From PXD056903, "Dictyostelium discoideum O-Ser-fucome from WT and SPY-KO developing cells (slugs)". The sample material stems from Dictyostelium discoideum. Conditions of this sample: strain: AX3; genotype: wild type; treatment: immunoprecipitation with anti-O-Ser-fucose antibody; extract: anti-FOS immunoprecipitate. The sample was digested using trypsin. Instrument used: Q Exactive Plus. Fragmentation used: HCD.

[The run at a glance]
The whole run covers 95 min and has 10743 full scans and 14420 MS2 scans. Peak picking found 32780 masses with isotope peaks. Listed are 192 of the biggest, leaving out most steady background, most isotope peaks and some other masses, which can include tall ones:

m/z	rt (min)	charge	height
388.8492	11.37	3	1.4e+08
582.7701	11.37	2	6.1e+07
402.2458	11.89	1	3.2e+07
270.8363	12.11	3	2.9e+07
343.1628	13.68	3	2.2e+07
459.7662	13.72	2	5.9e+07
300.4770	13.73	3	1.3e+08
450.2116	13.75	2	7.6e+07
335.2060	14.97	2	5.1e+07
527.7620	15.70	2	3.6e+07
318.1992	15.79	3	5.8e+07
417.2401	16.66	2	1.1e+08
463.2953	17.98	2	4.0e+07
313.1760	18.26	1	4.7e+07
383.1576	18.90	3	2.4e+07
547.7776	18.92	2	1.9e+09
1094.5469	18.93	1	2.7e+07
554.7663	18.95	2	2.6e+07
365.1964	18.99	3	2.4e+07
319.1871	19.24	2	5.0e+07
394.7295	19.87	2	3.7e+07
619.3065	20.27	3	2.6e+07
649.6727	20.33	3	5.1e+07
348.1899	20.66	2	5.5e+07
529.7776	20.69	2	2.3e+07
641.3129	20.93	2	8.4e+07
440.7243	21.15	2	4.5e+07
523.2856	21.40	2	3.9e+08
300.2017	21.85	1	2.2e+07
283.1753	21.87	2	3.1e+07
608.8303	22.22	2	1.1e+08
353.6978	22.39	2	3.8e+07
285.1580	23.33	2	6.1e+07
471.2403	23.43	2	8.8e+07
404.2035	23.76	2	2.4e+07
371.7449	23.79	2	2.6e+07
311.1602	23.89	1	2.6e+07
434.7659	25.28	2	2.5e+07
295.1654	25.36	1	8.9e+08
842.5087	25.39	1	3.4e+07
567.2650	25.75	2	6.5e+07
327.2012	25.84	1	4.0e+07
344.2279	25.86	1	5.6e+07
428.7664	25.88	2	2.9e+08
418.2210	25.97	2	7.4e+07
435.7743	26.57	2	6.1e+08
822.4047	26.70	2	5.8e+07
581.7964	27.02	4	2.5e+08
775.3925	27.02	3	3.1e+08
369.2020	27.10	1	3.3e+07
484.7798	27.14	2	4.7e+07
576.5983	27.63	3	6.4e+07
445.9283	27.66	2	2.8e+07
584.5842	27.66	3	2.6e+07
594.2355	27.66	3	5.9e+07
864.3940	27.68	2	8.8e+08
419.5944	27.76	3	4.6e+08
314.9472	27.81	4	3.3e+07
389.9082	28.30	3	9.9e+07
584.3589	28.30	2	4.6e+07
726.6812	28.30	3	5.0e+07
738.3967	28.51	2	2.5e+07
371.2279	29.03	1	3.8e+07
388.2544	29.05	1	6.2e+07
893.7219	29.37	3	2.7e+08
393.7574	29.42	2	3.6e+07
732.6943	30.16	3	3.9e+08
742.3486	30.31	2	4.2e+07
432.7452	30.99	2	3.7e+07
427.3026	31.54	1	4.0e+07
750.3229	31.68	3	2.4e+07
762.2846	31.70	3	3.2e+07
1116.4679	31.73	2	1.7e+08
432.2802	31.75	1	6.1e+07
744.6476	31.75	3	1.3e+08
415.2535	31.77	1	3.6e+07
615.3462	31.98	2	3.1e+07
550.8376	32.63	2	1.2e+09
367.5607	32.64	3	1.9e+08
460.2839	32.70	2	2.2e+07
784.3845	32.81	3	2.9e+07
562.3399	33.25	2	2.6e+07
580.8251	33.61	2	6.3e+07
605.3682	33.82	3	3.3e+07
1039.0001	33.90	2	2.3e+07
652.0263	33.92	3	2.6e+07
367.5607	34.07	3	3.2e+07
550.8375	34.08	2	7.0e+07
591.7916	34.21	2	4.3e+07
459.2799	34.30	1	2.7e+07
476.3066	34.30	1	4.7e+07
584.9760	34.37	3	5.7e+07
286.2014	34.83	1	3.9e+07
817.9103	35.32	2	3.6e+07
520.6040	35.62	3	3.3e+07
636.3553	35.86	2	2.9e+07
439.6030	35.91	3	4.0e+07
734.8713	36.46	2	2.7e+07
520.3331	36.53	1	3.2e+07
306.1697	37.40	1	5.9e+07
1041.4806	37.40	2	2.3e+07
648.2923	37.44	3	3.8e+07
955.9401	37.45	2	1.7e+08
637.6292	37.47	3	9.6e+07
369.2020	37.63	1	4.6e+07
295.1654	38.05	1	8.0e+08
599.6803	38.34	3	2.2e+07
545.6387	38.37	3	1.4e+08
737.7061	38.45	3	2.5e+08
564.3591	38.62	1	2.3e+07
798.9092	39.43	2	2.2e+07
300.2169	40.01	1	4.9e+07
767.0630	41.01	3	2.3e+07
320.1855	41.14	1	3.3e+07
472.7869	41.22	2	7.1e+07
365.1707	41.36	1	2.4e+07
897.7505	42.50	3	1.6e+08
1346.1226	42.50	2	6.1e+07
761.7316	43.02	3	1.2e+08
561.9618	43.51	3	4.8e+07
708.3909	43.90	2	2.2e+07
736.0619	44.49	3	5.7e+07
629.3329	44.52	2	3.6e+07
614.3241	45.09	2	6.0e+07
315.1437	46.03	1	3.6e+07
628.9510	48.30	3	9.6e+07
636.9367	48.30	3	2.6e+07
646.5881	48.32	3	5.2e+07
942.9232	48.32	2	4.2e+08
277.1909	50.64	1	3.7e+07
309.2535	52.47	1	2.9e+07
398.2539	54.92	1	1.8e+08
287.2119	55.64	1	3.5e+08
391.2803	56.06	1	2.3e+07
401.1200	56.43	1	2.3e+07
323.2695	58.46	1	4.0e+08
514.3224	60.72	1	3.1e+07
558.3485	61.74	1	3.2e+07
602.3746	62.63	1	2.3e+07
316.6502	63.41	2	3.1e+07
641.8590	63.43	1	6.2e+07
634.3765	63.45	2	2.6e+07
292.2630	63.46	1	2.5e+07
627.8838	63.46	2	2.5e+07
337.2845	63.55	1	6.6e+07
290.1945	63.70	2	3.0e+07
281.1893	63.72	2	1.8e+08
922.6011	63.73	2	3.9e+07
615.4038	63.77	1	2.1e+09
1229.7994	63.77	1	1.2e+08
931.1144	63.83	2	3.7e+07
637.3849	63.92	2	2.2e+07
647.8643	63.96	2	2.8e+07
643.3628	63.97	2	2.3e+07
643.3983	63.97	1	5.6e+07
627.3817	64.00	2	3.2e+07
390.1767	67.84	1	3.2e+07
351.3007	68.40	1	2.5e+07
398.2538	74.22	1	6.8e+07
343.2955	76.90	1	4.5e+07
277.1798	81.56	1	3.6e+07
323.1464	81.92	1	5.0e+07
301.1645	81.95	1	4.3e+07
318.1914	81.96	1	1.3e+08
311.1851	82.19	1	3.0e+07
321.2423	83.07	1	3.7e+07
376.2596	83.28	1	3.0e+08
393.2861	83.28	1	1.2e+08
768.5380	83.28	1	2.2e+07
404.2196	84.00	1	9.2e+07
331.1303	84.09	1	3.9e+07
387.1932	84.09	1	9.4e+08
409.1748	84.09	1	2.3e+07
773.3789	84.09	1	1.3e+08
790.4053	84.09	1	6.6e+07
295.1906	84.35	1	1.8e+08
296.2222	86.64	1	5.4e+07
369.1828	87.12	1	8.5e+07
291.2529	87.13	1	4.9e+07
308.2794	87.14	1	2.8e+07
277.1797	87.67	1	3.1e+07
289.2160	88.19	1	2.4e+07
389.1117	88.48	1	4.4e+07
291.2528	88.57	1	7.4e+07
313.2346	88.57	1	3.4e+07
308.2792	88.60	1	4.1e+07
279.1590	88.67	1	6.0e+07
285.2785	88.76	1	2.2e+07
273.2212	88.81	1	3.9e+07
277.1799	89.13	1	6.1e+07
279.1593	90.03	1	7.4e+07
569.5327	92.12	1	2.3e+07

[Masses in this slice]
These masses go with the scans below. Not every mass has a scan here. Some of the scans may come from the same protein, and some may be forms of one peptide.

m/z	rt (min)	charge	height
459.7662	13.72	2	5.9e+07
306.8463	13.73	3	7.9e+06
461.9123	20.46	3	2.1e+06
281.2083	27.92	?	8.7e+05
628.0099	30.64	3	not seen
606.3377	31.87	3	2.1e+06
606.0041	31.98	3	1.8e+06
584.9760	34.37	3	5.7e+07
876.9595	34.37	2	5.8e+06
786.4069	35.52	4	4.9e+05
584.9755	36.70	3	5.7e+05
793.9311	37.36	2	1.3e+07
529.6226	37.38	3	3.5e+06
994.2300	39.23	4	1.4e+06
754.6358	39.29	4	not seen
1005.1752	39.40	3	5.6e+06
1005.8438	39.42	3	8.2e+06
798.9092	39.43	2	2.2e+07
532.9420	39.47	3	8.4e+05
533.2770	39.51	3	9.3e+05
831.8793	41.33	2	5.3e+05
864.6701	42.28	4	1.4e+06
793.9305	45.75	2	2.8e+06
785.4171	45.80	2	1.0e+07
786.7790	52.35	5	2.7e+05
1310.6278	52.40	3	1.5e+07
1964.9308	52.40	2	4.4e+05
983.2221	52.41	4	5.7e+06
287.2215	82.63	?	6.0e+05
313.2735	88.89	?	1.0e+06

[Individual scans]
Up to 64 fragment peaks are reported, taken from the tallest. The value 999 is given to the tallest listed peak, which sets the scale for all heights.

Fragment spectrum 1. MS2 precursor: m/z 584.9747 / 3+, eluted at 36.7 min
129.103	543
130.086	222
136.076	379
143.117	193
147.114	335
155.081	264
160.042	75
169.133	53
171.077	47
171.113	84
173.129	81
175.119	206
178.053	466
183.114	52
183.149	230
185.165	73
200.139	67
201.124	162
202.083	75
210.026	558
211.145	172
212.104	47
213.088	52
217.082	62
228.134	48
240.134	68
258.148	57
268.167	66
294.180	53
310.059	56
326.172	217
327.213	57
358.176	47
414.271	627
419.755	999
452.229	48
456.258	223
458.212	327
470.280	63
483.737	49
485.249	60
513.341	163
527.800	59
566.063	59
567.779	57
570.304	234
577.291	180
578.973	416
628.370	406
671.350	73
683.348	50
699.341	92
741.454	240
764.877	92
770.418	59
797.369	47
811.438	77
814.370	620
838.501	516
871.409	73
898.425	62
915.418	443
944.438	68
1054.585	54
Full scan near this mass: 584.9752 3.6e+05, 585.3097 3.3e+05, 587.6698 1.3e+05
Peptide: RGLENEDTPLDVPGLK, probability 99%
Fragment ions:
y1-H2O: 129.103
y1-NH3: 130.086
internal GL-CO: 143.117
y1: 147.114
internal PG: 155.081
internal GL: 171.113
internal PL-CO: 183.149
internal PL: 211.145
internal DT: 217.082
internal PGL: 268.167
internal PLD: 326.172
b3: 327.213
y4: 414.271
y8²⁺: 419.755
b4: 456.258
b8²⁺: 458.212
y9²⁺: 470.280
y5: 513.341
y10²⁺: 527.800
b5: 570.304
precursor-H2O³⁺: 578.973
y6: 628.370
a6: 671.350
b6: 699.341
y7: 741.454
b7: 814.370
y8: 838.501
b8: 915.418
y10: 1054.585

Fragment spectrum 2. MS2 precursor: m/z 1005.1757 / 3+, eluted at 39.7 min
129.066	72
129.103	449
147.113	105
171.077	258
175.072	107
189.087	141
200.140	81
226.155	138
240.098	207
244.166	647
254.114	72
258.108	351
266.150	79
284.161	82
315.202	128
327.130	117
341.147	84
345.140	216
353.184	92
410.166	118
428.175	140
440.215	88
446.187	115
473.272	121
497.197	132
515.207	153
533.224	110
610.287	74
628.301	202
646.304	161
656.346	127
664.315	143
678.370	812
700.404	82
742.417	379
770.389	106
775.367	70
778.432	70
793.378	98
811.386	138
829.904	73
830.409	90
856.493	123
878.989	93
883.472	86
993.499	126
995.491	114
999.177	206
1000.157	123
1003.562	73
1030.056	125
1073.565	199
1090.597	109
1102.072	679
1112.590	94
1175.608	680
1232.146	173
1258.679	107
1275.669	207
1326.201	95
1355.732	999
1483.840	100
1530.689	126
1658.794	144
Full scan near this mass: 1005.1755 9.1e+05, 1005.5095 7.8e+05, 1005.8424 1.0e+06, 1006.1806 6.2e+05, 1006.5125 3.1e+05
Peptide: SSTSTSLFGSSNTTTAKPPASFGVNLSAAPK, probability 99%
Fragment ions:
y1-H2O: 129.103
y1: 147.113
internal ST-H2O: 171.077
b2: 175.072
internal ST: 189.087
internal AK: 200.140
y2-H2O: 226.155
y2: 244.166
b3-H2O: 258.108
internal PPA: 266.150
y3: 315.202
b4-H2O: 345.140
internal PPAS: 353.184
b5-H2O: 446.187
y5: 473.272
b6-H2O: 533.224
b7-H2O: 646.304
b7: 664.315
y14²⁺: 678.370
y7: 700.404
y15²⁺: 742.417
b8-H2O: 793.378
b8: 811.386
b17²⁺: 829.904
b17²⁺ isotope: 830.409
y9: 856.493
y18²⁺: 878.989
precursor-H2O³⁺: 999.177
y10: 1003.562
y21²⁺: 1030.056
y22²⁺: 1073.565
y11: 1090.597
y23²⁺: 1102.072
y24²⁺: 1175.608
y25²⁺: 1232.146
y13: 1258.679
y26²⁺: 1275.669
y27²⁺: 1326.201
y14: 1355.732
y15: 1483.840
b16: 1530.689
b17: 1658.794

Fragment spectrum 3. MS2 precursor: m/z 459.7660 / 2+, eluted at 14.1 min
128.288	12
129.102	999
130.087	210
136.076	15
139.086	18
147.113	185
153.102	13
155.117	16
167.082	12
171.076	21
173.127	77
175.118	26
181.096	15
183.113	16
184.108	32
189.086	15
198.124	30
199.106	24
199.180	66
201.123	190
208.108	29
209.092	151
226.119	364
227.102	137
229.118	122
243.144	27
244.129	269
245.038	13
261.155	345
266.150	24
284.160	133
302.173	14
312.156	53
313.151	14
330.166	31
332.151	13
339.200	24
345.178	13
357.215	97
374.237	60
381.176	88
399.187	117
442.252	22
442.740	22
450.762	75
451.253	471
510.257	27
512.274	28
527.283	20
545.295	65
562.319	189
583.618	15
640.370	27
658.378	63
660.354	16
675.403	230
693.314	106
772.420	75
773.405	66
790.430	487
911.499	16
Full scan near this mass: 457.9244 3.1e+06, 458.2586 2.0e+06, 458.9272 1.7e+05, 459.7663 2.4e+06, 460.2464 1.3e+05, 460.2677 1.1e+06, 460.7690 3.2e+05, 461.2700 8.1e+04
Peptide: KDITSINK, probability 99%
Fragment ions:
y1-H2O: 129.102
y1-NH3: 130.087
y1: 147.113
internal TS-H2O: 171.076
internal SI-CO: 173.127
internal SI-H2O: 183.113
internal TS: 189.086
internal SI: 201.123
b2-H2O: 226.119
b2-NH3: 227.102
internal DI: 229.118
y2-H2O: 243.144
b2: 244.129
y2: 261.155
internal ITS-H2O: 284.160
internal ITS: 302.173
internal DIT-H2O: 312.156
internal DIT: 330.166
b3-H2O: 339.200
b3: 357.215
y3: 374.237
precursor-H2O²⁺: 450.762
precursor-NH3²⁺: 451.253
b5-H2O: 527.283
b5: 545.295
y5: 562.319
b6-H2O: 640.370
b6: 658.378
y6: 675.403
b7: 772.420
y7-NH3: 773.405
y7: 790.430

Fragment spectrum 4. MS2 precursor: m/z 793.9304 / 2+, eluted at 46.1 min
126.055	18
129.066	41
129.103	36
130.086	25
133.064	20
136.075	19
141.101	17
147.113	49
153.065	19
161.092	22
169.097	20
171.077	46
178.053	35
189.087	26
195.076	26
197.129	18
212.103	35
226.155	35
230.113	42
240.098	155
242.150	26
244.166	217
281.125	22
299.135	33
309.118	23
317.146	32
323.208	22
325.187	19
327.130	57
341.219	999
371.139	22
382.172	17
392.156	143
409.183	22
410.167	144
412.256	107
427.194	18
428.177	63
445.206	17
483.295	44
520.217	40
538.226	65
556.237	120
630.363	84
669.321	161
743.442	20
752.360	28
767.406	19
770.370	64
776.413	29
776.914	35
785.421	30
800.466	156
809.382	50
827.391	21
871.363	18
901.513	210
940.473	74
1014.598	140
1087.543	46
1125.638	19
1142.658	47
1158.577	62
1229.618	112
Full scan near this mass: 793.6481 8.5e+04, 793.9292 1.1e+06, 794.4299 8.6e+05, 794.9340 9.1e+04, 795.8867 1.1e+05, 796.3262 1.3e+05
Peptide: QQSTQLTGLFAAPPK, probability 99%
Fragment ions:
y1-H2O: 129.103
y1-NH3: 130.086
internal AP-CO: 141.101
y1: 147.113
internal ST-CO: 161.092
internal AP: 169.097
internal ST-H2O: 171.077
internal ST: 189.087
internal TQ-H2O: 212.103
y2-H2O: 226.155
internal TQ: 230.113
b2-NH3: 240.098
internal QL: 242.150
y2: 244.166
internal QST-H2O: 299.135
internal QST: 317.146
y3-H2O: 323.208
b3-NH3: 327.130
y3: 341.219
y4: 412.256
b4-H2O: 427.194
b4-NH3: 428.177
b4: 445.206
y5: 483.295
b5-NH3: 556.237
y6: 630.363
b6-NH3: 669.321
y7: 743.442
b7-NH3: 770.370
precursor-NH3²⁺: 785.421
y8: 800.466
b8-NH3: 827.391
y9: 901.513
b9-NH3: 940.473
y10: 1014.598
b10-NH3: 1087.543
y11-NH3: 1125.638
y11: 1142.658
b11-NH3: 1158.577
b12-NH3: 1229.618

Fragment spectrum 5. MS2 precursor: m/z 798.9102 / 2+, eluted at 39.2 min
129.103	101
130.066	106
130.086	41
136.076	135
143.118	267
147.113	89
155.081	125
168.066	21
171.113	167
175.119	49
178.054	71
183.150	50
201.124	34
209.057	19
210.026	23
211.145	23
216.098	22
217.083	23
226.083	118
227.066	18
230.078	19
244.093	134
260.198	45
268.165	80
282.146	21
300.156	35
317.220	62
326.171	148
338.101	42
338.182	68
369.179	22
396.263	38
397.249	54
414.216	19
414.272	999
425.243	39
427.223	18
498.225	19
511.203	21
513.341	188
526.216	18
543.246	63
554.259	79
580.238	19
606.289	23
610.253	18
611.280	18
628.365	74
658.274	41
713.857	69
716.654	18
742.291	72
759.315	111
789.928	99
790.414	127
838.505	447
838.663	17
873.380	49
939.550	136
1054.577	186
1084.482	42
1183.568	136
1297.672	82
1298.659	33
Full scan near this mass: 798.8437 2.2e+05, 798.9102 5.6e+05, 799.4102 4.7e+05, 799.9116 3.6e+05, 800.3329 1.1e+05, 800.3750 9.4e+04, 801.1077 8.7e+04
Compared with scan 1, this peptide measures about 156.10 Da lighter. Recurring here: that scan's y1, y4, y5, y6, y8 and y10. Moved by the same mass: scan 1's b3 to 171.113 (b2 here), b4 to 300.156 (b3 here), b6 to 543.246 (b5 here), b7 to 658.274 (b6 here), b8 to 759.315 (b7 here).
Peptide: GLENEDTPLDVPGLK, probability 99%
Fragment ions:
y1-H2O: 129.103
y1-NH3: 130.086
a2: 143.118
y1: 147.113
internal PG: 155.081
b2: 171.113
internal PL-CO: 183.150
internal PL: 211.145
internal EN-CO: 216.098
internal DT: 217.083
internal EN-H2O: 226.083
internal EN: 244.093
y2: 260.198
internal PGL: 268.165
b3-H2O: 282.146
b3: 300.156
y3: 317.220
internal PLD: 326.171
internal DVPG: 369.179
y4-H2O: 396.263
y4-NH3: 397.249
y4: 414.272
internal PLDV: 425.243
internal DTPL: 427.223
y5: 513.341
b5-NH3: 526.216
b5: 543.246
y6: 628.365
b6: 658.274
y13²⁺: 713.857
b7-NH3: 742.291
b7: 759.315
y8: 838.505
y9: 939.550
y10: 1054.577
b10: 1084.482
b11: 1183.568
y12: 1297.672

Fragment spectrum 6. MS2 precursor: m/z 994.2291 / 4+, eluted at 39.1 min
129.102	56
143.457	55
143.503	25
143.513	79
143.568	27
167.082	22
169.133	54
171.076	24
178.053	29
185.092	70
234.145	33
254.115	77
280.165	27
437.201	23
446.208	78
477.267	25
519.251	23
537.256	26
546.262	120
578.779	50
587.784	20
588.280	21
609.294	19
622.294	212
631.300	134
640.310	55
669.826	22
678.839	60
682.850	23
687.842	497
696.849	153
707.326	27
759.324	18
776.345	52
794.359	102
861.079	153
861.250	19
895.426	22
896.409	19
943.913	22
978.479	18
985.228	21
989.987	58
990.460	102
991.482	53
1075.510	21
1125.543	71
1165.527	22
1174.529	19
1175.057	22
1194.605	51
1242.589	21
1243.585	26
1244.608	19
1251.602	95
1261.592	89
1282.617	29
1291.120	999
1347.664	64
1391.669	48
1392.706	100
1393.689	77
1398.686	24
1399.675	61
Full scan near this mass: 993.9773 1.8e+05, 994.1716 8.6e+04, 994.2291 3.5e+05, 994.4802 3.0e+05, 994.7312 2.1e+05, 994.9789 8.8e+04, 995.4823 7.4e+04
Peptide: SSTDKSTSPVTTSIPSFTSSSTSTSLFGPTTTTTDKDSK selected as M+1, probability 90%
Fragment ions:
y1-H2O: 129.102
internal SP-H2O: 167.082
internal SP: 185.092
y2: 234.145
b9-H2O²⁺: 437.201
b9²⁺: 446.208
y4: 477.267
b5: 519.251
b11-H2O²⁺: 537.256
b11²⁺: 546.262
b12-H2O²⁺: 587.784
b12-NH3²⁺: 588.280
b13-H2O²⁺: 631.300
b13²⁺: 640.310
b14-H2O²⁺: 687.842
b14²⁺: 696.849
b7: 707.326
b8-H2O: 776.345
b8: 794.359
y25³⁺: 861.079
y8: 895.426
y9-H2O: 978.479
b10: 990.460
b20-NH3²⁺: 991.482
y22²⁺: 1125.543
y11: 1194.605
y24²⁺: 1242.589
y12: 1251.602
b13-H2O: 1261.592
y25-NH3²⁺: 1282.617
y25²⁺: 1291.120
y26²⁺: 1347.664
b14: 1392.706
y13: 1398.686

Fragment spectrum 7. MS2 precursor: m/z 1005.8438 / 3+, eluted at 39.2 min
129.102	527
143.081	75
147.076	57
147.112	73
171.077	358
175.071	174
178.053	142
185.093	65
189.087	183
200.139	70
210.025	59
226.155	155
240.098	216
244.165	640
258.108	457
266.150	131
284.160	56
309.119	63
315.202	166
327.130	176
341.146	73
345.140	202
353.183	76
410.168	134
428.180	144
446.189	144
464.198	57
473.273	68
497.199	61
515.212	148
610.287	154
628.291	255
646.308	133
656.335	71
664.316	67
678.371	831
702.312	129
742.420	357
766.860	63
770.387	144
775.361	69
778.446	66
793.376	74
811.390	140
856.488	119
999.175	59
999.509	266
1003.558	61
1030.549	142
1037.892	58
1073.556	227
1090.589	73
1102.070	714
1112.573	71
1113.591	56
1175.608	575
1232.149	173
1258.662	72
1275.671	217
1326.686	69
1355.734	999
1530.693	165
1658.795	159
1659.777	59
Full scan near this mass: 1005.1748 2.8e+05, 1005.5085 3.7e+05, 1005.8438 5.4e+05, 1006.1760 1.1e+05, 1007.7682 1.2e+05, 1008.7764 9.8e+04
Peptide: SSTSTSLFGSSNTTTAKPPASFGVNLSAAPK selected as M+2, probability 99%
Fragment ions:
y1-H2O: 129.102
internal AA: 143.081
a2: 147.076
y1: 147.112
internal ST-H2O: 171.077
b2: 175.071
internal ST: 189.087
internal AK: 200.139
y2-H2O: 226.155
y2: 244.165
b3-H2O: 258.108
internal PPA: 266.150
y3: 315.202
b4-H2O: 345.140
internal PPAS: 353.183
b5-H2O: 446.189
b5: 464.198
y5: 473.273
b7-H2O: 646.308
b7: 664.316
y14²⁺: 678.371
y15²⁺: 742.420
b8-H2O: 793.376
b8: 811.390
y9: 856.488
precursor-H2O³⁺: 999.175
precursor-NH3³⁺: 999.509
y10: 1003.558
y22²⁺: 1073.556
y11: 1090.589
y23²⁺: 1102.070
y24²⁺: 1175.608
y25²⁺: 1232.149
y26²⁺: 1275.671
y14: 1355.734
b16: 1530.693
b17: 1658.795

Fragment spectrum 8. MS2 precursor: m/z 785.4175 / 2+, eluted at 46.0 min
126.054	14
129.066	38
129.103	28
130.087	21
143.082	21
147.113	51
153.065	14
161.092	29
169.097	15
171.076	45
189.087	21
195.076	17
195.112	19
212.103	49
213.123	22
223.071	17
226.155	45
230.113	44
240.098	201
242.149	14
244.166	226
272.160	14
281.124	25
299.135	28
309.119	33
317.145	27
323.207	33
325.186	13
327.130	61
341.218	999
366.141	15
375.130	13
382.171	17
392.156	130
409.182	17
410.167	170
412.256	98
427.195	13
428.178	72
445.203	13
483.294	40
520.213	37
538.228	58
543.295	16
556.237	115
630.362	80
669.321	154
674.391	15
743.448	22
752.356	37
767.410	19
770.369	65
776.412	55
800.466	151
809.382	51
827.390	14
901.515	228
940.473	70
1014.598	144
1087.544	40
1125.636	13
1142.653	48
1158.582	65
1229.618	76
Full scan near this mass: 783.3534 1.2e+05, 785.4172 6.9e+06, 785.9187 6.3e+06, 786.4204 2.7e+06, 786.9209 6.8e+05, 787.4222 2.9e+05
Relative to scan 4, the neutral mass is about 17.03 Da lighter. Shared peaks include scan 4's y4, y5, y6, y7, y8, y9, y10 and y11. Shifted by that mass: scan 4's b4 to 428.178.
Peptide: (-17.03)-QQSTQLTGLFAAPPK, probability 99%
Fragment ions:
y1-H2O: 129.103
y1-NH3: 130.087
internal AA: 143.082
y1: 147.113
internal ST-CO: 161.092
internal AP: 169.097
internal ST-H2O: 171.076
internal ST: 189.087
internal PP: 195.112
a2: 212.103
b2-NH3: 223.071
y2-H2O: 226.155
internal TQ: 230.113
b2: 240.098
internal QL: 242.149
y2: 244.166
internal LTG: 272.160
a3: 299.135
b3-H2O: 309.119
internal QST: 317.145
y3-H2O: 323.207
b3: 327.130
y3: 341.218
b4-H2O: 410.167
y4: 412.256
b4: 428.178
internal QSTQ: 445.203
y5: 483.294
b5-H2O: 538.228
b5: 556.237
y6: 630.362
b6: 669.321
y7: 743.448
b7-H2O: 752.356
b7: 770.369
precursor-H2O²⁺: 776.412
y8: 800.466
b8-H2O: 809.382
b8: 827.390
y9: 901.515
b9: 940.473
y10: 1014.598
b10: 1087.544
y11-NH3: 1125.636
y11: 1142.653
b11: 1158.582
b12: 1229.618

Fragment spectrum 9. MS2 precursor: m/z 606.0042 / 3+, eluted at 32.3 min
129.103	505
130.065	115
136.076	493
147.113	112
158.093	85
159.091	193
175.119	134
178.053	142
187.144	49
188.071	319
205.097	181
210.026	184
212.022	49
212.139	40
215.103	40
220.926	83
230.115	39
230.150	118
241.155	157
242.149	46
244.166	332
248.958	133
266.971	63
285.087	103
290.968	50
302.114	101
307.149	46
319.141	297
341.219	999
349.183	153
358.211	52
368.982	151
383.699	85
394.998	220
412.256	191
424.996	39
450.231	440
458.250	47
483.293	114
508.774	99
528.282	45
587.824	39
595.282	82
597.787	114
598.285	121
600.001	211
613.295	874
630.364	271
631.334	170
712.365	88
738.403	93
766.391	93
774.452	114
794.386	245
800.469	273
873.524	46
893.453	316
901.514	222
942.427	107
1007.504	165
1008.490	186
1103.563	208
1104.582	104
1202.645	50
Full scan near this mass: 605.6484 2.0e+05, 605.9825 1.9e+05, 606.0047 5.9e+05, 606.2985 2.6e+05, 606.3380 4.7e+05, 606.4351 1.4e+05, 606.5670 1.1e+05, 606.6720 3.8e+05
Against scan 4, the neutral mass is about 229.14 Da heavier. Recurring here: scan 4's y1, y2, y3, y4, y5, y6, y8 and y9.
Peptide: TKQQSTQLTGLFAAPPK, probability 99%
Fragment ions:
y1-H2O: 129.103
y1: 147.113
b2-H2O: 212.139
b2: 230.150
y5²⁺: 242.149
y2: 244.166
y3: 341.219
b3: 358.211
y4: 412.256
b8²⁺: 458.250
y5: 483.293
b9²⁺: 508.774
b10-H2O²⁺: 528.282
precursor-H2O³⁺: 600.001
y6: 630.364
b14²⁺: 738.403
y8: 800.469
y9: 901.514
Likely co-fragmented peptide: KLLQYAGVDDVYTSSR/3 at m/z 605.65, with y1 175.119, y3 349.183, y4 450.231, y5 613.295, y6 712.365, b7 774.452, b8 873.524, b11 1202.645

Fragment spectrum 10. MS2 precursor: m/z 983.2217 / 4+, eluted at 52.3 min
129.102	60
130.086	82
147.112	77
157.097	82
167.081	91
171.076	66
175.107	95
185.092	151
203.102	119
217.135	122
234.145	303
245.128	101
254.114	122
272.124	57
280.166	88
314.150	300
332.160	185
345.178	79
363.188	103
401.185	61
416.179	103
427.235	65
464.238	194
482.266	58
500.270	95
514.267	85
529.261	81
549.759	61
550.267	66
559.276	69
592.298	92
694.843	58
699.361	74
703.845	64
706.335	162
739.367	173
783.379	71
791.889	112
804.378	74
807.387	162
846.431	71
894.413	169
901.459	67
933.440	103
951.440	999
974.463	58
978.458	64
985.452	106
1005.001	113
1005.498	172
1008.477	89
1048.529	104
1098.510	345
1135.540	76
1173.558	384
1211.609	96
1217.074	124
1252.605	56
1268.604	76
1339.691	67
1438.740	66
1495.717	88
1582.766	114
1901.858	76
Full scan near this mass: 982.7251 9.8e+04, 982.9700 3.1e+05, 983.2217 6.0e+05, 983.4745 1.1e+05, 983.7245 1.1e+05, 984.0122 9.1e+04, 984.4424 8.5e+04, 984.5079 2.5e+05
Peptide: TTPSLSSGGLFSTTSASPFSIPSSTSSSGLFGSTNQTESK selected as M+2, probability 99%
Fragment ions:
y1-H2O: 129.102
y1-NH3: 130.086
y1: 147.112
a2: 175.107
b2-H2O: 185.092
b2: 203.102
internal PF-CO: 217.135
y2: 234.145
internal PF: 245.128
internal PSS-H2O: 254.114
internal PSS: 272.124
internal SPF-H2O: 314.150
internal SPF: 332.160
y3-H2O: 345.178
y3: 363.188
y4: 464.238
b5-H2O: 482.266
b5: 500.270
internal PSLSSG: 529.261
y10²⁺: 549.759
y5: 592.298
y6: 706.335
y7: 807.387
y8: 894.413
b10: 901.459
y9-H2O: 933.440
y9: 951.440
precursor-NH3⁴⁺: 978.458
b11: 1048.529
y10: 1098.510
y23²⁺: 1173.558
y11: 1211.609
y24²⁺: 1217.074
y25²⁺: 1252.605
y12: 1268.604
b16: 1495.717
b17: 1582.766
y19: 1901.858

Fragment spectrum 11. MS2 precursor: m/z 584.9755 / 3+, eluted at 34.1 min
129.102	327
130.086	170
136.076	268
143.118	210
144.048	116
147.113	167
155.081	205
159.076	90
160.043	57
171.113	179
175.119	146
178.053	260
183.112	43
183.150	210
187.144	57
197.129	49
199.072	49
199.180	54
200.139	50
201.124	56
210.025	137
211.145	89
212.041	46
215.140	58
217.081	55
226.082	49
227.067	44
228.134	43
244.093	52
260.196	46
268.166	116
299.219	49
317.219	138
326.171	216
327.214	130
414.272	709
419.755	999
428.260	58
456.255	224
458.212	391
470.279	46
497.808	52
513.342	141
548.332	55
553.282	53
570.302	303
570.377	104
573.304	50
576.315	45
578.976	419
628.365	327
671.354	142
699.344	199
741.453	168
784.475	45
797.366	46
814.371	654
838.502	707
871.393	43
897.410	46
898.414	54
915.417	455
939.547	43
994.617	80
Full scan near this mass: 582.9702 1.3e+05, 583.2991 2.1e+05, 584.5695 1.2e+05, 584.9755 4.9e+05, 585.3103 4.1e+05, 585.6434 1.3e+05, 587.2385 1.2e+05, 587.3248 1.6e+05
The same precursor as scan 1, but 3 min earlier. Recurring here: scan 1's y1, y4, y5, y6, y7, y8, y8²⁺ and y9²⁺.
Peptide: RGLENEDTPLDVPGLK, probability 99%
Fragment ions:
y1-H2O: 129.102
y1-NH3: 130.086
internal GL-CO: 143.118
y1: 147.113
internal PG: 155.081
internal GL: 171.113
internal PL-CO: 183.150
internal VP: 197.129
internal DT-H2O: 199.072
internal PL: 211.145
internal DT: 217.081
internal EN-H2O: 226.082
internal EN: 244.093
y2: 260.196
internal PGL: 268.166
a3: 299.219
y3: 317.219
internal PLD: 326.171
b3: 327.214
y4: 414.272
y8²⁺: 419.755
a4: 428.260
b4: 456.255
b8²⁺: 458.212
y9²⁺: 470.279
y5: 513.342
b5: 570.302
precursor-H2O³⁺: 578.976
y6: 628.365
b6: 699.344
y7: 741.453
b7: 814.371
y8: 838.502
b8-H2O: 897.410
b8: 915.417
y9: 939.547

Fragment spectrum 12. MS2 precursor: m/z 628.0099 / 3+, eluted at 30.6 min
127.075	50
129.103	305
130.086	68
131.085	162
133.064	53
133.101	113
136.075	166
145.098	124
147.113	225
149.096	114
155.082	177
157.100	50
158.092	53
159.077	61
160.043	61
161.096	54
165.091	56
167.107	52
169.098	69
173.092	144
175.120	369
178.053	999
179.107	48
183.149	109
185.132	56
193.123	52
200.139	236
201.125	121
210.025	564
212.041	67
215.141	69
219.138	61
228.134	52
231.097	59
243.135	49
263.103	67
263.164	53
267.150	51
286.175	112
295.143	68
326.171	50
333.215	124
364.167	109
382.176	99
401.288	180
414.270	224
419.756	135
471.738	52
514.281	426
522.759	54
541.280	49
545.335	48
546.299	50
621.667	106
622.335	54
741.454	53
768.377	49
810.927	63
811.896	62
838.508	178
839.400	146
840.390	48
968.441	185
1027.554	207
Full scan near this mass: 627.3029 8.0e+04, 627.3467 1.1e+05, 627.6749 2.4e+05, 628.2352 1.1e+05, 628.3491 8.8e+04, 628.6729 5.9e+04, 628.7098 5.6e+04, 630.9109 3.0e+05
Peptide: KRGLENEDTPLDVPGLK selected as M+1, probability 85% / other, probability 15%
Fragment ions:
y1-H2O: 129.103
y1-NH3: 130.086
y1: 147.113
y4: 414.270
y8²⁺: 419.756
b8²⁺: 471.738
precursor-H2O³⁺: 621.667
y7: 741.454
y8: 838.508

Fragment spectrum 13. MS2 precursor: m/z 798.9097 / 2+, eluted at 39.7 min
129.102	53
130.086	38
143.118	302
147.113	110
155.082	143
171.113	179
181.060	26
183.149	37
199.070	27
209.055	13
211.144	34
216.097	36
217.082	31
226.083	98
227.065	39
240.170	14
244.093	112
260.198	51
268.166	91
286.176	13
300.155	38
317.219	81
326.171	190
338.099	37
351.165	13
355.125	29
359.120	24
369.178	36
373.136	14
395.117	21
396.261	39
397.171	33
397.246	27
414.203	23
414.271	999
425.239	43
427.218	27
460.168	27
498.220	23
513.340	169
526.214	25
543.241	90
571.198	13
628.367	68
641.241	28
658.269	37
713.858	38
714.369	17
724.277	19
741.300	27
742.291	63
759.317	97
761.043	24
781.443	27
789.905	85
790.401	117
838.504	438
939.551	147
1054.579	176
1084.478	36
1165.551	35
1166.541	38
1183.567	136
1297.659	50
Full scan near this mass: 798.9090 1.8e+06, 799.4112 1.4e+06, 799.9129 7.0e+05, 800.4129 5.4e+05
The same precursor as scan 5. Recurring here: scan 5's y4, y5, y6, y8, y9, y10, y12 and y13²⁺.
Peptide: GLENEDTPLDVPGLK, probability 99%
Fragment ions:
y1-H2O: 129.102
y1-NH3: 130.086
a2: 143.118
y1: 147.113
internal PG: 155.082
b2: 171.113
internal PL-CO: 183.149
internal DT-H2O: 199.070
internal PL: 211.144
internal EN-CO: 216.097
internal DT: 217.082
internal EN-H2O: 226.083
internal EN: 244.093
y2: 260.198
internal PGL: 268.166
b3: 300.155
y3: 317.219
internal PLD: 326.171
internal ENE-H2O: 355.125
internal NED: 359.120
internal DVPG: 369.178
internal ENE: 373.136
y4-H2O: 396.261
b4-NH3: 397.171
y4-NH3: 397.246
y4: 414.271
internal PLDV: 425.239
internal DTPL: 427.218
internal NEDT: 460.168
y5: 513.340
b5-NH3: 526.214
b5: 543.241
y6: 628.367
b6-NH3: 641.241
b6: 658.269
y13²⁺: 713.858
b7-H2O: 741.300
b7-NH3: 742.291
b7: 759.317
precursor-H2O²⁺: 789.905
precursor-NH3²⁺: 790.401
y8: 838.504
y9: 939.551
y10: 1054.579
b10: 1084.478
y12: 1297.659

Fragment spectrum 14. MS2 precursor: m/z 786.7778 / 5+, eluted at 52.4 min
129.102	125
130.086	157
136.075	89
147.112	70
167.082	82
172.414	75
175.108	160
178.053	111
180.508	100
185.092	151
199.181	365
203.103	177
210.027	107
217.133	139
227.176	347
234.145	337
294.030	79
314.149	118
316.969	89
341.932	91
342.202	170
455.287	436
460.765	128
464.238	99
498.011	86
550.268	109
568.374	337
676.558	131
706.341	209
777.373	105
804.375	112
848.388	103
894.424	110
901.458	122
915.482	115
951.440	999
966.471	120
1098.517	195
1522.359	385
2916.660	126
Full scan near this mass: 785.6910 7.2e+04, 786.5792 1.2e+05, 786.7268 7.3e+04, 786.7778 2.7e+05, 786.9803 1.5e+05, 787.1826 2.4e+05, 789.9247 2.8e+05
Peptide: TTPSLSSGGLFSTTSASPFSIPSSTSSSGLFGSTNQTESK selected as M+2, probability 60% / other, probability 40%
Fragment ions:
y1-H2O: 129.102
y1-NH3: 130.086
y1: 147.112
a2: 175.108
b2-H2O: 185.092
b2: 203.103
y2: 234.145
y4: 464.238
y6: 706.341
y8: 894.424
b10: 901.458
y9: 951.440
y10: 1098.517

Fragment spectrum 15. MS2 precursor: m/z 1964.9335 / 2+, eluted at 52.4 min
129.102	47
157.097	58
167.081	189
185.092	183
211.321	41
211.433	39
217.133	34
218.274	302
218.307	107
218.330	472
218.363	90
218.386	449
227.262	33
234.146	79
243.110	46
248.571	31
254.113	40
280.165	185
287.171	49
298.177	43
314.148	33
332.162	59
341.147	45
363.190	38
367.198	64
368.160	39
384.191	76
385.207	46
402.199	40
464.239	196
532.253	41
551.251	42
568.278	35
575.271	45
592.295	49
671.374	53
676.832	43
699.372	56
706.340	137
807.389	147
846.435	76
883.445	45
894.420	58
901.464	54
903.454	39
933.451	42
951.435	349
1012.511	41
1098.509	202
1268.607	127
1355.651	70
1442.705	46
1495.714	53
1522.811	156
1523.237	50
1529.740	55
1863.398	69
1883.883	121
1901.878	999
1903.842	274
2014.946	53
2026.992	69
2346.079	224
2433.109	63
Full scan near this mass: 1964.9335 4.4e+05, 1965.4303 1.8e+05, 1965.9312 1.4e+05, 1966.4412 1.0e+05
Peptide: TTPSLSSGGLFSTTSASPFSIPSSTSSSGLFGSTNQTESK selected as M+1, probability 90%
Fragment ions:
y1-H2O: 129.102
b2-H2O: 185.092
y2: 234.146
internal NQ: 243.110
internal PSL-H2O: 280.165
internal PSL: 298.177
internal SPF: 332.162
y3: 363.190
internal PSLS: 385.207
y4: 464.239
y5-NH3: 575.271
y5: 592.295
y6: 706.340
y7: 807.389
b10-H2O: 883.445
y8: 894.420
b10: 901.464
y9: 951.435
y10: 1098.509
y12: 1268.607
y13: 1355.651
b16: 1495.714
y38²⁺: 1863.398
y19-H2O: 1883.883
y19: 1901.878
y20: 2014.946
b21: 2026.992
y23: 2346.079
y24: 2433.109

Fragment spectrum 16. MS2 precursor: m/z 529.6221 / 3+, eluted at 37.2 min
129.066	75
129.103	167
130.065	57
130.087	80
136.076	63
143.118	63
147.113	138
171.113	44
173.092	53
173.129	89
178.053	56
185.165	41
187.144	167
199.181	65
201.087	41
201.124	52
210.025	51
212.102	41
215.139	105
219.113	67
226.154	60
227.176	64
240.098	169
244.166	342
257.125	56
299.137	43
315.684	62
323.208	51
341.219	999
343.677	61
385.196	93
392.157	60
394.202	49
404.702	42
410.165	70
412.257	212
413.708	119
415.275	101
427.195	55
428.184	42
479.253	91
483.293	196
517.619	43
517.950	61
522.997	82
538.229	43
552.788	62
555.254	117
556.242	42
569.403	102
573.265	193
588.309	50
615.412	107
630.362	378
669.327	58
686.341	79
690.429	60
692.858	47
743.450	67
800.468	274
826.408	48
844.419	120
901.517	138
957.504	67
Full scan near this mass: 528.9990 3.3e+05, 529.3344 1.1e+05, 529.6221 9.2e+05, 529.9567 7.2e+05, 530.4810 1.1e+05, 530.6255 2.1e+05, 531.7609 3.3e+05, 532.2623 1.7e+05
Same neutral mass as scan 4, in a different charge state, but 9 min earlier. Shared peaks include scan 4's y2, y3, y4, y5, y6, y7, y8 and y9.
Peptide: QQSTQLTGLFAAPPK, probability 99%
Fragment ions:
y1-H2O: 129.103
y1-NH3: 130.087
y1: 147.113
y3²⁺: 171.113
internal LT-CO: 187.144
internal LT: 215.139
internal FA: 219.113
y2-H2O: 226.154
b2-NH3: 240.098
y2: 244.166
b2: 257.125
y6²⁺: 315.684
y3-H2O: 323.208
y3: 341.219
y4: 412.257
b4-H2O: 427.195
y5: 483.293
b5-H2O: 555.254
b5-NH3: 556.242
b5: 573.265
y6: 630.362
b6-NH3: 669.327
b6: 686.341
y7: 743.450
y8: 800.468
b8-H2O: 826.408
b8: 844.419
y9: 901.517
b9: 957.504

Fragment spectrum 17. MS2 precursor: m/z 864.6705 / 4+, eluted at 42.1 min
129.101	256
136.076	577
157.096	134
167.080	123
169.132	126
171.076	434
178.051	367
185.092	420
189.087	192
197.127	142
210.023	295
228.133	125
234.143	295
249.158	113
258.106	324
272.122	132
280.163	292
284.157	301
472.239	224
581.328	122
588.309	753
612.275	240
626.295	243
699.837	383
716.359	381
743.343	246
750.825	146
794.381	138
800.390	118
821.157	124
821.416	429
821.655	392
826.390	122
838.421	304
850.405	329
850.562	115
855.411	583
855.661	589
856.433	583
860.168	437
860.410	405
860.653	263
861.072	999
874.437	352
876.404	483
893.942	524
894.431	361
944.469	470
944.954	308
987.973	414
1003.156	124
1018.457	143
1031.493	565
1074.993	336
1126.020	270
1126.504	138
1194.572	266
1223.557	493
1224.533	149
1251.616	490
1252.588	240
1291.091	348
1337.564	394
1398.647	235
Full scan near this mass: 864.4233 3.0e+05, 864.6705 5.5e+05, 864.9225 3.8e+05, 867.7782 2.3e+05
Peptide: STSPVTTSIPSFTSSSTSTSLFGPTTTTTDKDSK selected as M+1, probability 90%
Fragment ions:
y1-H2O: 129.101
internal SP-CO: 157.096
internal SP-H2O: 167.080
internal PV-CO: 169.132
b2-H2O: 171.076
internal SP: 185.092
b2: 189.087
internal PV: 197.127
y2: 234.143
b3-H2O: 258.106
internal SPV: 284.157
b5: 472.239
y12²⁺: 626.295
y13²⁺: 699.837
b8-H2O: 743.343
y7: 794.381
y16²⁺: 850.405
b9-H2O: 856.433
precursor-NH3⁴⁺: 860.168
y25³⁺: 861.072
b9: 874.437
y17²⁺: 893.942
y18²⁺: 944.469
y19²⁺: 987.973
y20²⁺: 1031.493
y21²⁺: 1074.993
y11: 1194.572
y12: 1251.616
y25²⁺: 1291.091
y13: 1398.647

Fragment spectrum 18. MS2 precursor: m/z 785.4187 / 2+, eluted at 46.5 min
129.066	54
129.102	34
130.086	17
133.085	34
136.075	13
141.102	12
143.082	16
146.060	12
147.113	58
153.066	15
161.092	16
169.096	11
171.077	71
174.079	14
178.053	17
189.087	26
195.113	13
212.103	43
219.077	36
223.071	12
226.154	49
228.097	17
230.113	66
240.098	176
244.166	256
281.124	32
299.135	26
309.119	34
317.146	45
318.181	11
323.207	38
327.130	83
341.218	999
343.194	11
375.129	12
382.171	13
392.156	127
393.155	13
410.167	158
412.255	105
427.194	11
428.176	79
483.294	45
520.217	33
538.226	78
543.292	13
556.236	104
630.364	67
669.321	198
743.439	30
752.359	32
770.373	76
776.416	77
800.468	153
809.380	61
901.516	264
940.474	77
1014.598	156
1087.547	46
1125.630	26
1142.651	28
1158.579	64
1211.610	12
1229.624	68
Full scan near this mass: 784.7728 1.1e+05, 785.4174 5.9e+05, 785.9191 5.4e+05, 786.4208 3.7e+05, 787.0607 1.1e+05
The same precursor as scan 8. Shared peaks include scan 8's y4, y5, y6, y7, y8, y9, y10 and y11.
Peptide: (-17.03)-QQSTQLTGLFAAPPK, probability 99%
Fragment ions:
y1-H2O: 129.102
y1-NH3: 130.086
internal AP-CO: 141.102
internal AA: 143.082
y1: 147.113
internal ST-CO: 161.092
internal AP: 169.096
internal ST-H2O: 171.077
internal ST: 189.087
internal PP: 195.113
a2: 212.103
b2-NH3: 223.071
y2-H2O: 226.154
internal TQ: 230.113
b2: 240.098
y2: 244.166
a3: 299.135
b3-H2O: 309.119
internal QST: 317.146
internal GLF: 318.181
y3-H2O: 323.207
b3: 327.130
y3: 341.218
b4-H2O: 410.167
y4: 412.255
b4: 428.176
y5: 483.294
b5-H2O: 538.226
b5: 556.236
y6: 630.364
b6: 669.321
y7: 743.439
b7-H2O: 752.359
b7: 770.373
precursor-H2O²⁺: 776.416
y8: 800.468
b8-H2O: 809.380
y9: 901.516
b9: 940.474
y10: 1014.598
b10: 1087.547
y11-NH3: 1125.630
y11: 1142.651
b11: 1158.579
b12-H2O: 1211.610
b12: 1229.624

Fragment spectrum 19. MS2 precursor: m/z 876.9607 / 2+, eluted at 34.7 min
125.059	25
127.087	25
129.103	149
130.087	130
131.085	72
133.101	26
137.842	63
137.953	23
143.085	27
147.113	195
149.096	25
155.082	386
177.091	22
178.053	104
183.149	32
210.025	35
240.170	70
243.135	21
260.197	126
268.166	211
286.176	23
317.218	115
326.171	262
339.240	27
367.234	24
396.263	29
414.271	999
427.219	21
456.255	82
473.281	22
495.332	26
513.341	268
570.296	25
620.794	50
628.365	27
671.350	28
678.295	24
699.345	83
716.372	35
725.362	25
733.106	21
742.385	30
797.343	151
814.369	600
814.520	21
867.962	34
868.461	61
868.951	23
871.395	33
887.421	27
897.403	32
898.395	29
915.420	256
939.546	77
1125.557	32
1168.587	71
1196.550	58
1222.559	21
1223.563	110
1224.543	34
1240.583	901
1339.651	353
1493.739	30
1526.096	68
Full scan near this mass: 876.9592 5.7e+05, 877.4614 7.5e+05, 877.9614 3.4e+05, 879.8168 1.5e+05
Same neutral mass as scan 11, at another charge. The peaks in common include scan 11's b8, y1, y2, y3, y4, y5, y6 and y9.
Peptide: RGLENEDTPLDVPGLK, probability 99%
Fragment ions:
internal PG-CO: 127.087
y1-H2O: 129.103
y1-NH3: 130.087
y1: 147.113
internal PG: 155.082
internal LE: 243.135
y2: 260.197
internal PGL: 268.166
y3: 317.218
internal PLD: 326.171
internal VPGL: 367.234
y4-H2O: 396.263
y4: 414.271
internal DTPL: 427.219
b4: 456.255
y5: 513.341
b5: 570.296
b11²⁺: 620.794
y6: 628.365
a6: 671.350
b6: 699.345
b7-NH3: 797.343
b7: 814.369
precursor-H2O²⁺: 867.962
precursor-NH3²⁺: 868.461
a8: 887.421
b8-H2O: 897.403
b8-NH3: 898.395
b8: 915.420
y9: 939.546
b10: 1125.557
b11-H2O: 1222.559
b11-NH3: 1223.563
b11: 1240.583
b12: 1339.651
b14: 1493.739

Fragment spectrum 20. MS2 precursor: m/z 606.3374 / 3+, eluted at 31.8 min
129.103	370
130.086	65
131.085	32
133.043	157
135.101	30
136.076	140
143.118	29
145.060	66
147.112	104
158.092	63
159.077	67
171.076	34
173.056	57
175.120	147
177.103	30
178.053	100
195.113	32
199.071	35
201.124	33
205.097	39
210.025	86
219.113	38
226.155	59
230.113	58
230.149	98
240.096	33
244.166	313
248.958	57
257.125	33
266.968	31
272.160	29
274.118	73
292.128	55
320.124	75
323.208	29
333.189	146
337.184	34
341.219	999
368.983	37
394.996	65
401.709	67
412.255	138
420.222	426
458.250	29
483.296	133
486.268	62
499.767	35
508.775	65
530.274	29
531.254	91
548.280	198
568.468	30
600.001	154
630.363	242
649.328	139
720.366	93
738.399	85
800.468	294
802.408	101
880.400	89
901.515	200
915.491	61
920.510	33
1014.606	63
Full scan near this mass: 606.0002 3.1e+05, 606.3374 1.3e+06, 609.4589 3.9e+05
Peptide: TKQQSTQLTGLFAAPPK selected as M+1, probability 99%
Fragment ions:
y1-H2O: 129.103
y1-NH3: 130.086
y1: 147.112
internal TG: 159.077
internal PP: 195.113
internal FA: 219.113
y2-H2O: 226.155
internal TQ: 230.113
b2: 230.149
y2: 244.166
internal QQ: 257.125
internal LTG: 272.160
y3-H2O: 323.208
y3: 341.219
b7²⁺: 401.709
y4: 412.255
b8²⁺: 458.250
y5: 483.296
b4: 486.268
b9-H2O²⁺: 499.767
b9²⁺: 508.775
precursor-H2O³⁺: 600.001
y6: 630.363
b14²⁺: 738.399
y8: 800.468
b7: 802.408
y9: 901.515
b8: 915.491
y10: 1014.606

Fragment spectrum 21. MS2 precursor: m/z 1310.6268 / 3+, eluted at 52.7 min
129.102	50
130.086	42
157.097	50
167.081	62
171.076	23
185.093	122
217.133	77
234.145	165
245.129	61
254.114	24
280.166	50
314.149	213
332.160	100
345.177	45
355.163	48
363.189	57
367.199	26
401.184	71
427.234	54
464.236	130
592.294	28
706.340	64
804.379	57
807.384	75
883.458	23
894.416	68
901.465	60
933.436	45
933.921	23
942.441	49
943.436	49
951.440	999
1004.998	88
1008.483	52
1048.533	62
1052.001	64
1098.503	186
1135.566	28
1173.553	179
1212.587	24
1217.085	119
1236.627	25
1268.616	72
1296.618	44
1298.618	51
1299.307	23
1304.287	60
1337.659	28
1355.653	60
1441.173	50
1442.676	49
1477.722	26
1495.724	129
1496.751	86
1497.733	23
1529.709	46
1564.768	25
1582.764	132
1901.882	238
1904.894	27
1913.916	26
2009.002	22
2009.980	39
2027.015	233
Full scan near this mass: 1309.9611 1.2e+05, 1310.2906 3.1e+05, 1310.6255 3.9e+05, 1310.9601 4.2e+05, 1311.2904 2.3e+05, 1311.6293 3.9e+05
Peptide: TTPSLSSGGLFSTTSASPFSIPSSTSSSGLFGSTNQTESK selected as M+2, probability 99%
Fragment ions:
y1-H2O: 129.102
y1-NH3: 130.086
b2-H2O: 185.093
internal PF-CO: 217.133
y2: 234.145
internal PF: 245.129
internal SPF-H2O: 314.149
internal SPF: 332.160
y3-H2O: 345.177
y3: 363.189
y4: 464.236
y5: 592.294
y6: 706.340
y7: 807.384
b10-H2O: 883.458
y8: 894.416
b10: 901.465
y9-H2O: 933.436
y19-H2O²⁺: 942.441
y9: 951.440
b11: 1048.533
y10: 1098.503
b12: 1135.566
y23²⁺: 1173.553
y24²⁺: 1217.085
b13: 1236.627
y12: 1268.616
precursor-NH3³⁺: 1304.287
b14: 1337.659
y13: 1355.653
y14: 1442.676
b16-H2O: 1477.722
b16: 1495.724
y15: 1529.709
b17-H2O: 1564.768
b17: 1582.764
y19: 1901.882
y39-H2O²⁺: 1904.894
b20: 1913.916
b21-H2O: 2009.002
b21: 2027.015

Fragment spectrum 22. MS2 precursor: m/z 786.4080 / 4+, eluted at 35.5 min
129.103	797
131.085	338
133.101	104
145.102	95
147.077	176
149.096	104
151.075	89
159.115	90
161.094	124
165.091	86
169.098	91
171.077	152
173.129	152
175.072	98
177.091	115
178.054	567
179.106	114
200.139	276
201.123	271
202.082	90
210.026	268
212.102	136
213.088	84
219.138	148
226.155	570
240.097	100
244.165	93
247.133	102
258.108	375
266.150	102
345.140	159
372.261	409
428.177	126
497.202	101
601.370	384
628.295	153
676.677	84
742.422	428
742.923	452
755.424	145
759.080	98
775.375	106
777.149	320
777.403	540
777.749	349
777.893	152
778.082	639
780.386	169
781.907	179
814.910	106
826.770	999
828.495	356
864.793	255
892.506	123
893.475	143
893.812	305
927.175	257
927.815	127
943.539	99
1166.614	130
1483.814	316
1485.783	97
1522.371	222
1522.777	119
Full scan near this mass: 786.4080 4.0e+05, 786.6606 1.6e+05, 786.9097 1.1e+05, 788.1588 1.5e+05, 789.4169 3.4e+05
Peptide: SSTSTSLFGSSNTTTAKPPASFGVNLSAAPKK selected as M+1, probability 85% / SSTSTSLFGSSN(+0.98)TTTAKPPASFGVNLSAAPKK, probability 5%
The 1 Da shift has two readings: isotope or deamidation.
Fragment ions for the first candidate:
y1-H2O: 129.103
a2: 147.077
b2: 175.072
y6³⁺: 201.123
b3-H2O: 258.108
internal PPA: 266.150
b4-H2O: 345.140
y3: 372.261
y6: 601.370
y15²⁺: 742.422
y15²⁺ isotope: 742.923
y24³⁺: 777.749
y24³⁺ isotope: 778.082
precursor-NH3⁴⁺: 781.907
y25³⁺: 826.770
y8: 828.495
y18²⁺: 892.506
y27³⁺: 893.475
y27³⁺ isotope: 893.812
y28³⁺: 927.175
y15: 1483.814

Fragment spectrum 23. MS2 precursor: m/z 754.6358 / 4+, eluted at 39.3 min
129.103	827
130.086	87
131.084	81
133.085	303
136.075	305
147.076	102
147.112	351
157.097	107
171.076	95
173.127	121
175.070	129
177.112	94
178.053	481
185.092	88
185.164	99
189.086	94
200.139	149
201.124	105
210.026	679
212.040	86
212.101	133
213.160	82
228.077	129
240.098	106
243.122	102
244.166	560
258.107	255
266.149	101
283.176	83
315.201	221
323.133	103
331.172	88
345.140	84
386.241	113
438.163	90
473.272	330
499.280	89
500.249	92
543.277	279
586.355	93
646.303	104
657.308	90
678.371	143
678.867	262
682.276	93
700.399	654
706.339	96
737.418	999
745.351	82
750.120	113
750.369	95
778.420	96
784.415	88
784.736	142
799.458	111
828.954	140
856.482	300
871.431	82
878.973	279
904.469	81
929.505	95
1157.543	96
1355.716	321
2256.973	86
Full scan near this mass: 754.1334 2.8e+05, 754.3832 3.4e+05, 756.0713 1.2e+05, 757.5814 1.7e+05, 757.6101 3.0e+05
Peptide: SSTSTSLFGSSNTTTAKPPASFGVNLSAAPK selected as M+2, probability 90%
Fragment ions:
y1-H2O: 129.103
y1-NH3: 130.086
a2: 147.076
y1: 147.112
b2: 175.070
y2: 244.166
b3-H2O: 258.107
internal PPA: 266.149
y3: 315.201
b4-H2O: 345.140
y4: 386.241
y5: 473.272
internal PPASF: 500.249
y6: 586.355
b7-H2O: 646.303
y14²⁺: 678.371
y14²⁺ isotope: 678.867
y7: 700.399
y8: 799.458
y9: 856.482
y18²⁺: 878.973
y19²⁺: 929.505
b24²⁺: 1157.543
y14: 1355.716

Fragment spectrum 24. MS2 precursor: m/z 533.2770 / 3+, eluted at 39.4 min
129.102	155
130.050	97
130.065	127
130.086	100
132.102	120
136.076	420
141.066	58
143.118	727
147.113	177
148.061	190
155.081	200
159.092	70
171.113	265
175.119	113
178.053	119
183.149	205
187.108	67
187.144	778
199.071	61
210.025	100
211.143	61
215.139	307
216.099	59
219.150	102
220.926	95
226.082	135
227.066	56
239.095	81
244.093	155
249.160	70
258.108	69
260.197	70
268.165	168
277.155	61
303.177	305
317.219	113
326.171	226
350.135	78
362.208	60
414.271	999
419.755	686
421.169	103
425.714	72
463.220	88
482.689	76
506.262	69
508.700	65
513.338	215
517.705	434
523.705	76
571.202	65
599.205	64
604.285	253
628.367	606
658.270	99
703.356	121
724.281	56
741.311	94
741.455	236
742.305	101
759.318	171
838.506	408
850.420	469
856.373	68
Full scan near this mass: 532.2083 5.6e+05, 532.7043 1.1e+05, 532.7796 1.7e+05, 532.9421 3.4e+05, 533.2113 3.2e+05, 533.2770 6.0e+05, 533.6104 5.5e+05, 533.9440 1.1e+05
Peptide: GLENEDTPLDVPGLK selected as M+1, probability 99%
Fragment ions:
y1-H2O: 129.102
y1-NH3: 130.086
a2: 143.118
y1: 147.113
internal PG: 155.081
b2: 171.113
internal PL-CO: 183.149
internal PL: 211.143
internal EN-CO: 216.099
internal EN-H2O: 226.082
internal EN: 244.093
y2: 260.197
internal PGL: 268.165
y3: 317.219
internal PLD: 326.171
y4: 414.271
y8²⁺: 419.755
y5: 513.338
y6: 628.367
b6: 658.270
b7-H2O: 741.311
y7: 741.455
b7: 759.318
y8: 838.506
b8: 856.373

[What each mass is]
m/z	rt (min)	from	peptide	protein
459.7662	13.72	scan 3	KDITSINK	DDB_G0274915
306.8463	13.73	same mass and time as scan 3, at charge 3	KDITSINK	DDB_G0274915
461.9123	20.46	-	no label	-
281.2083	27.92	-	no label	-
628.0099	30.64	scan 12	KRGLENEDTPLDVPGLK selected as M+1	DDB_G0274915
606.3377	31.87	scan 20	TKQQSTQLTGLFAAPPK selected as M+1	DDB_G0274915
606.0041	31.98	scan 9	TKQQSTQLTGLFAAPPK	DDB_G0274915
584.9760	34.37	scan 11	RGLENEDTPLDVPGLK	DDB_G0274915
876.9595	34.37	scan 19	RGLENEDTPLDVPGLK	DDB_G0274915
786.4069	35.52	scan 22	SSTSTSLFGSSNTTTAKPPASFGVNLSAAPKK selected as M+1	DDB_G0274915
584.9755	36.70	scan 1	RGLENEDTPLDVPGLK	DDB_G0274915
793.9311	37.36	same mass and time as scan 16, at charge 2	QQSTQLTGLFAAPPK	DDB_G0274915
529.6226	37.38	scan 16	QQSTQLTGLFAAPPK	DDB_G0274915
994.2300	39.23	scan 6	SSTDKSTSPVTTSIPSFTSSSTSTSLFGPTTTTTDKDSK selected as M+1	DDB_G0274915
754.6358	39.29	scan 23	SSTSTSLFGSSNTTTAKPPASFGVNLSAAPK selected as M+2	DDB_G0274915
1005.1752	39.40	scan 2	SSTSTSLFGSSNTTTAKPPASFGVNLSAAPK	DDB_G0274915
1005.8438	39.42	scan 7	SSTSTSLFGSSNTTTAKPPASFGVNLSAAPK selected as M+2	DDB_G0274915
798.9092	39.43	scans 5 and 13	GLENEDTPLDVPGLK	DDB_G0274915
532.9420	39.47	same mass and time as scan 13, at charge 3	GLENEDTPLDVPGLK	DDB_G0274915
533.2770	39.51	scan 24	GLENEDTPLDVPGLK selected as M+1	DDB_G0274915
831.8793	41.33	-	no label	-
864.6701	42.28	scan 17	STSPVTTSIPSFTSSSTSTSLFGPTTTTTDKDSK selected as M+1	DDB_G0274915
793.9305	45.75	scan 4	QQSTQLTGLFAAPPK	DDB_G0274915
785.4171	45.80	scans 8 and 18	(-17.03)-QQSTQLTGLFAAPPK	DDB_G0274915
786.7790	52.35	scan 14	TTPSLSSGGLFSTTSASPFSIPSSTSSSGLFGSTNQTESK selected as M+2 (uncertain)	DDB_G0274915, if the peptide is right
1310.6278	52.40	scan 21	TTPSLSSGGLFSTTSASPFSIPSSTSSSGLFGSTNQTESK selected as M+2	DDB_G0274915
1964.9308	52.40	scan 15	TTPSLSSGGLFSTTSASPFSIPSSTSSSGLFGSTNQTESK selected as M+1	DDB_G0274915
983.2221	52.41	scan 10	TTPSLSSGGLFSTTSASPFSIPSSTSSSGLFGSTNQTESK selected as M+2	DDB_G0274915
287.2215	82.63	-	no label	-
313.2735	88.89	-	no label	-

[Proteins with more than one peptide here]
- Scans 1, 2, 3, 4, 5, 6, 7, 8, 9, 10, 11, 12, 13, 15, 16, 17, 18, 19, 20, 21, 22, 23 and 24: 11 peptides of Nuclear pore complex protein DDB_G0274915 (DDB_G0274915, Q555D2). These scans cover residues 676-683, 691-707, 771-809, 857-888, 968-984 and 1209-1248 of its 1839 residues. Scan 14 may belong here too.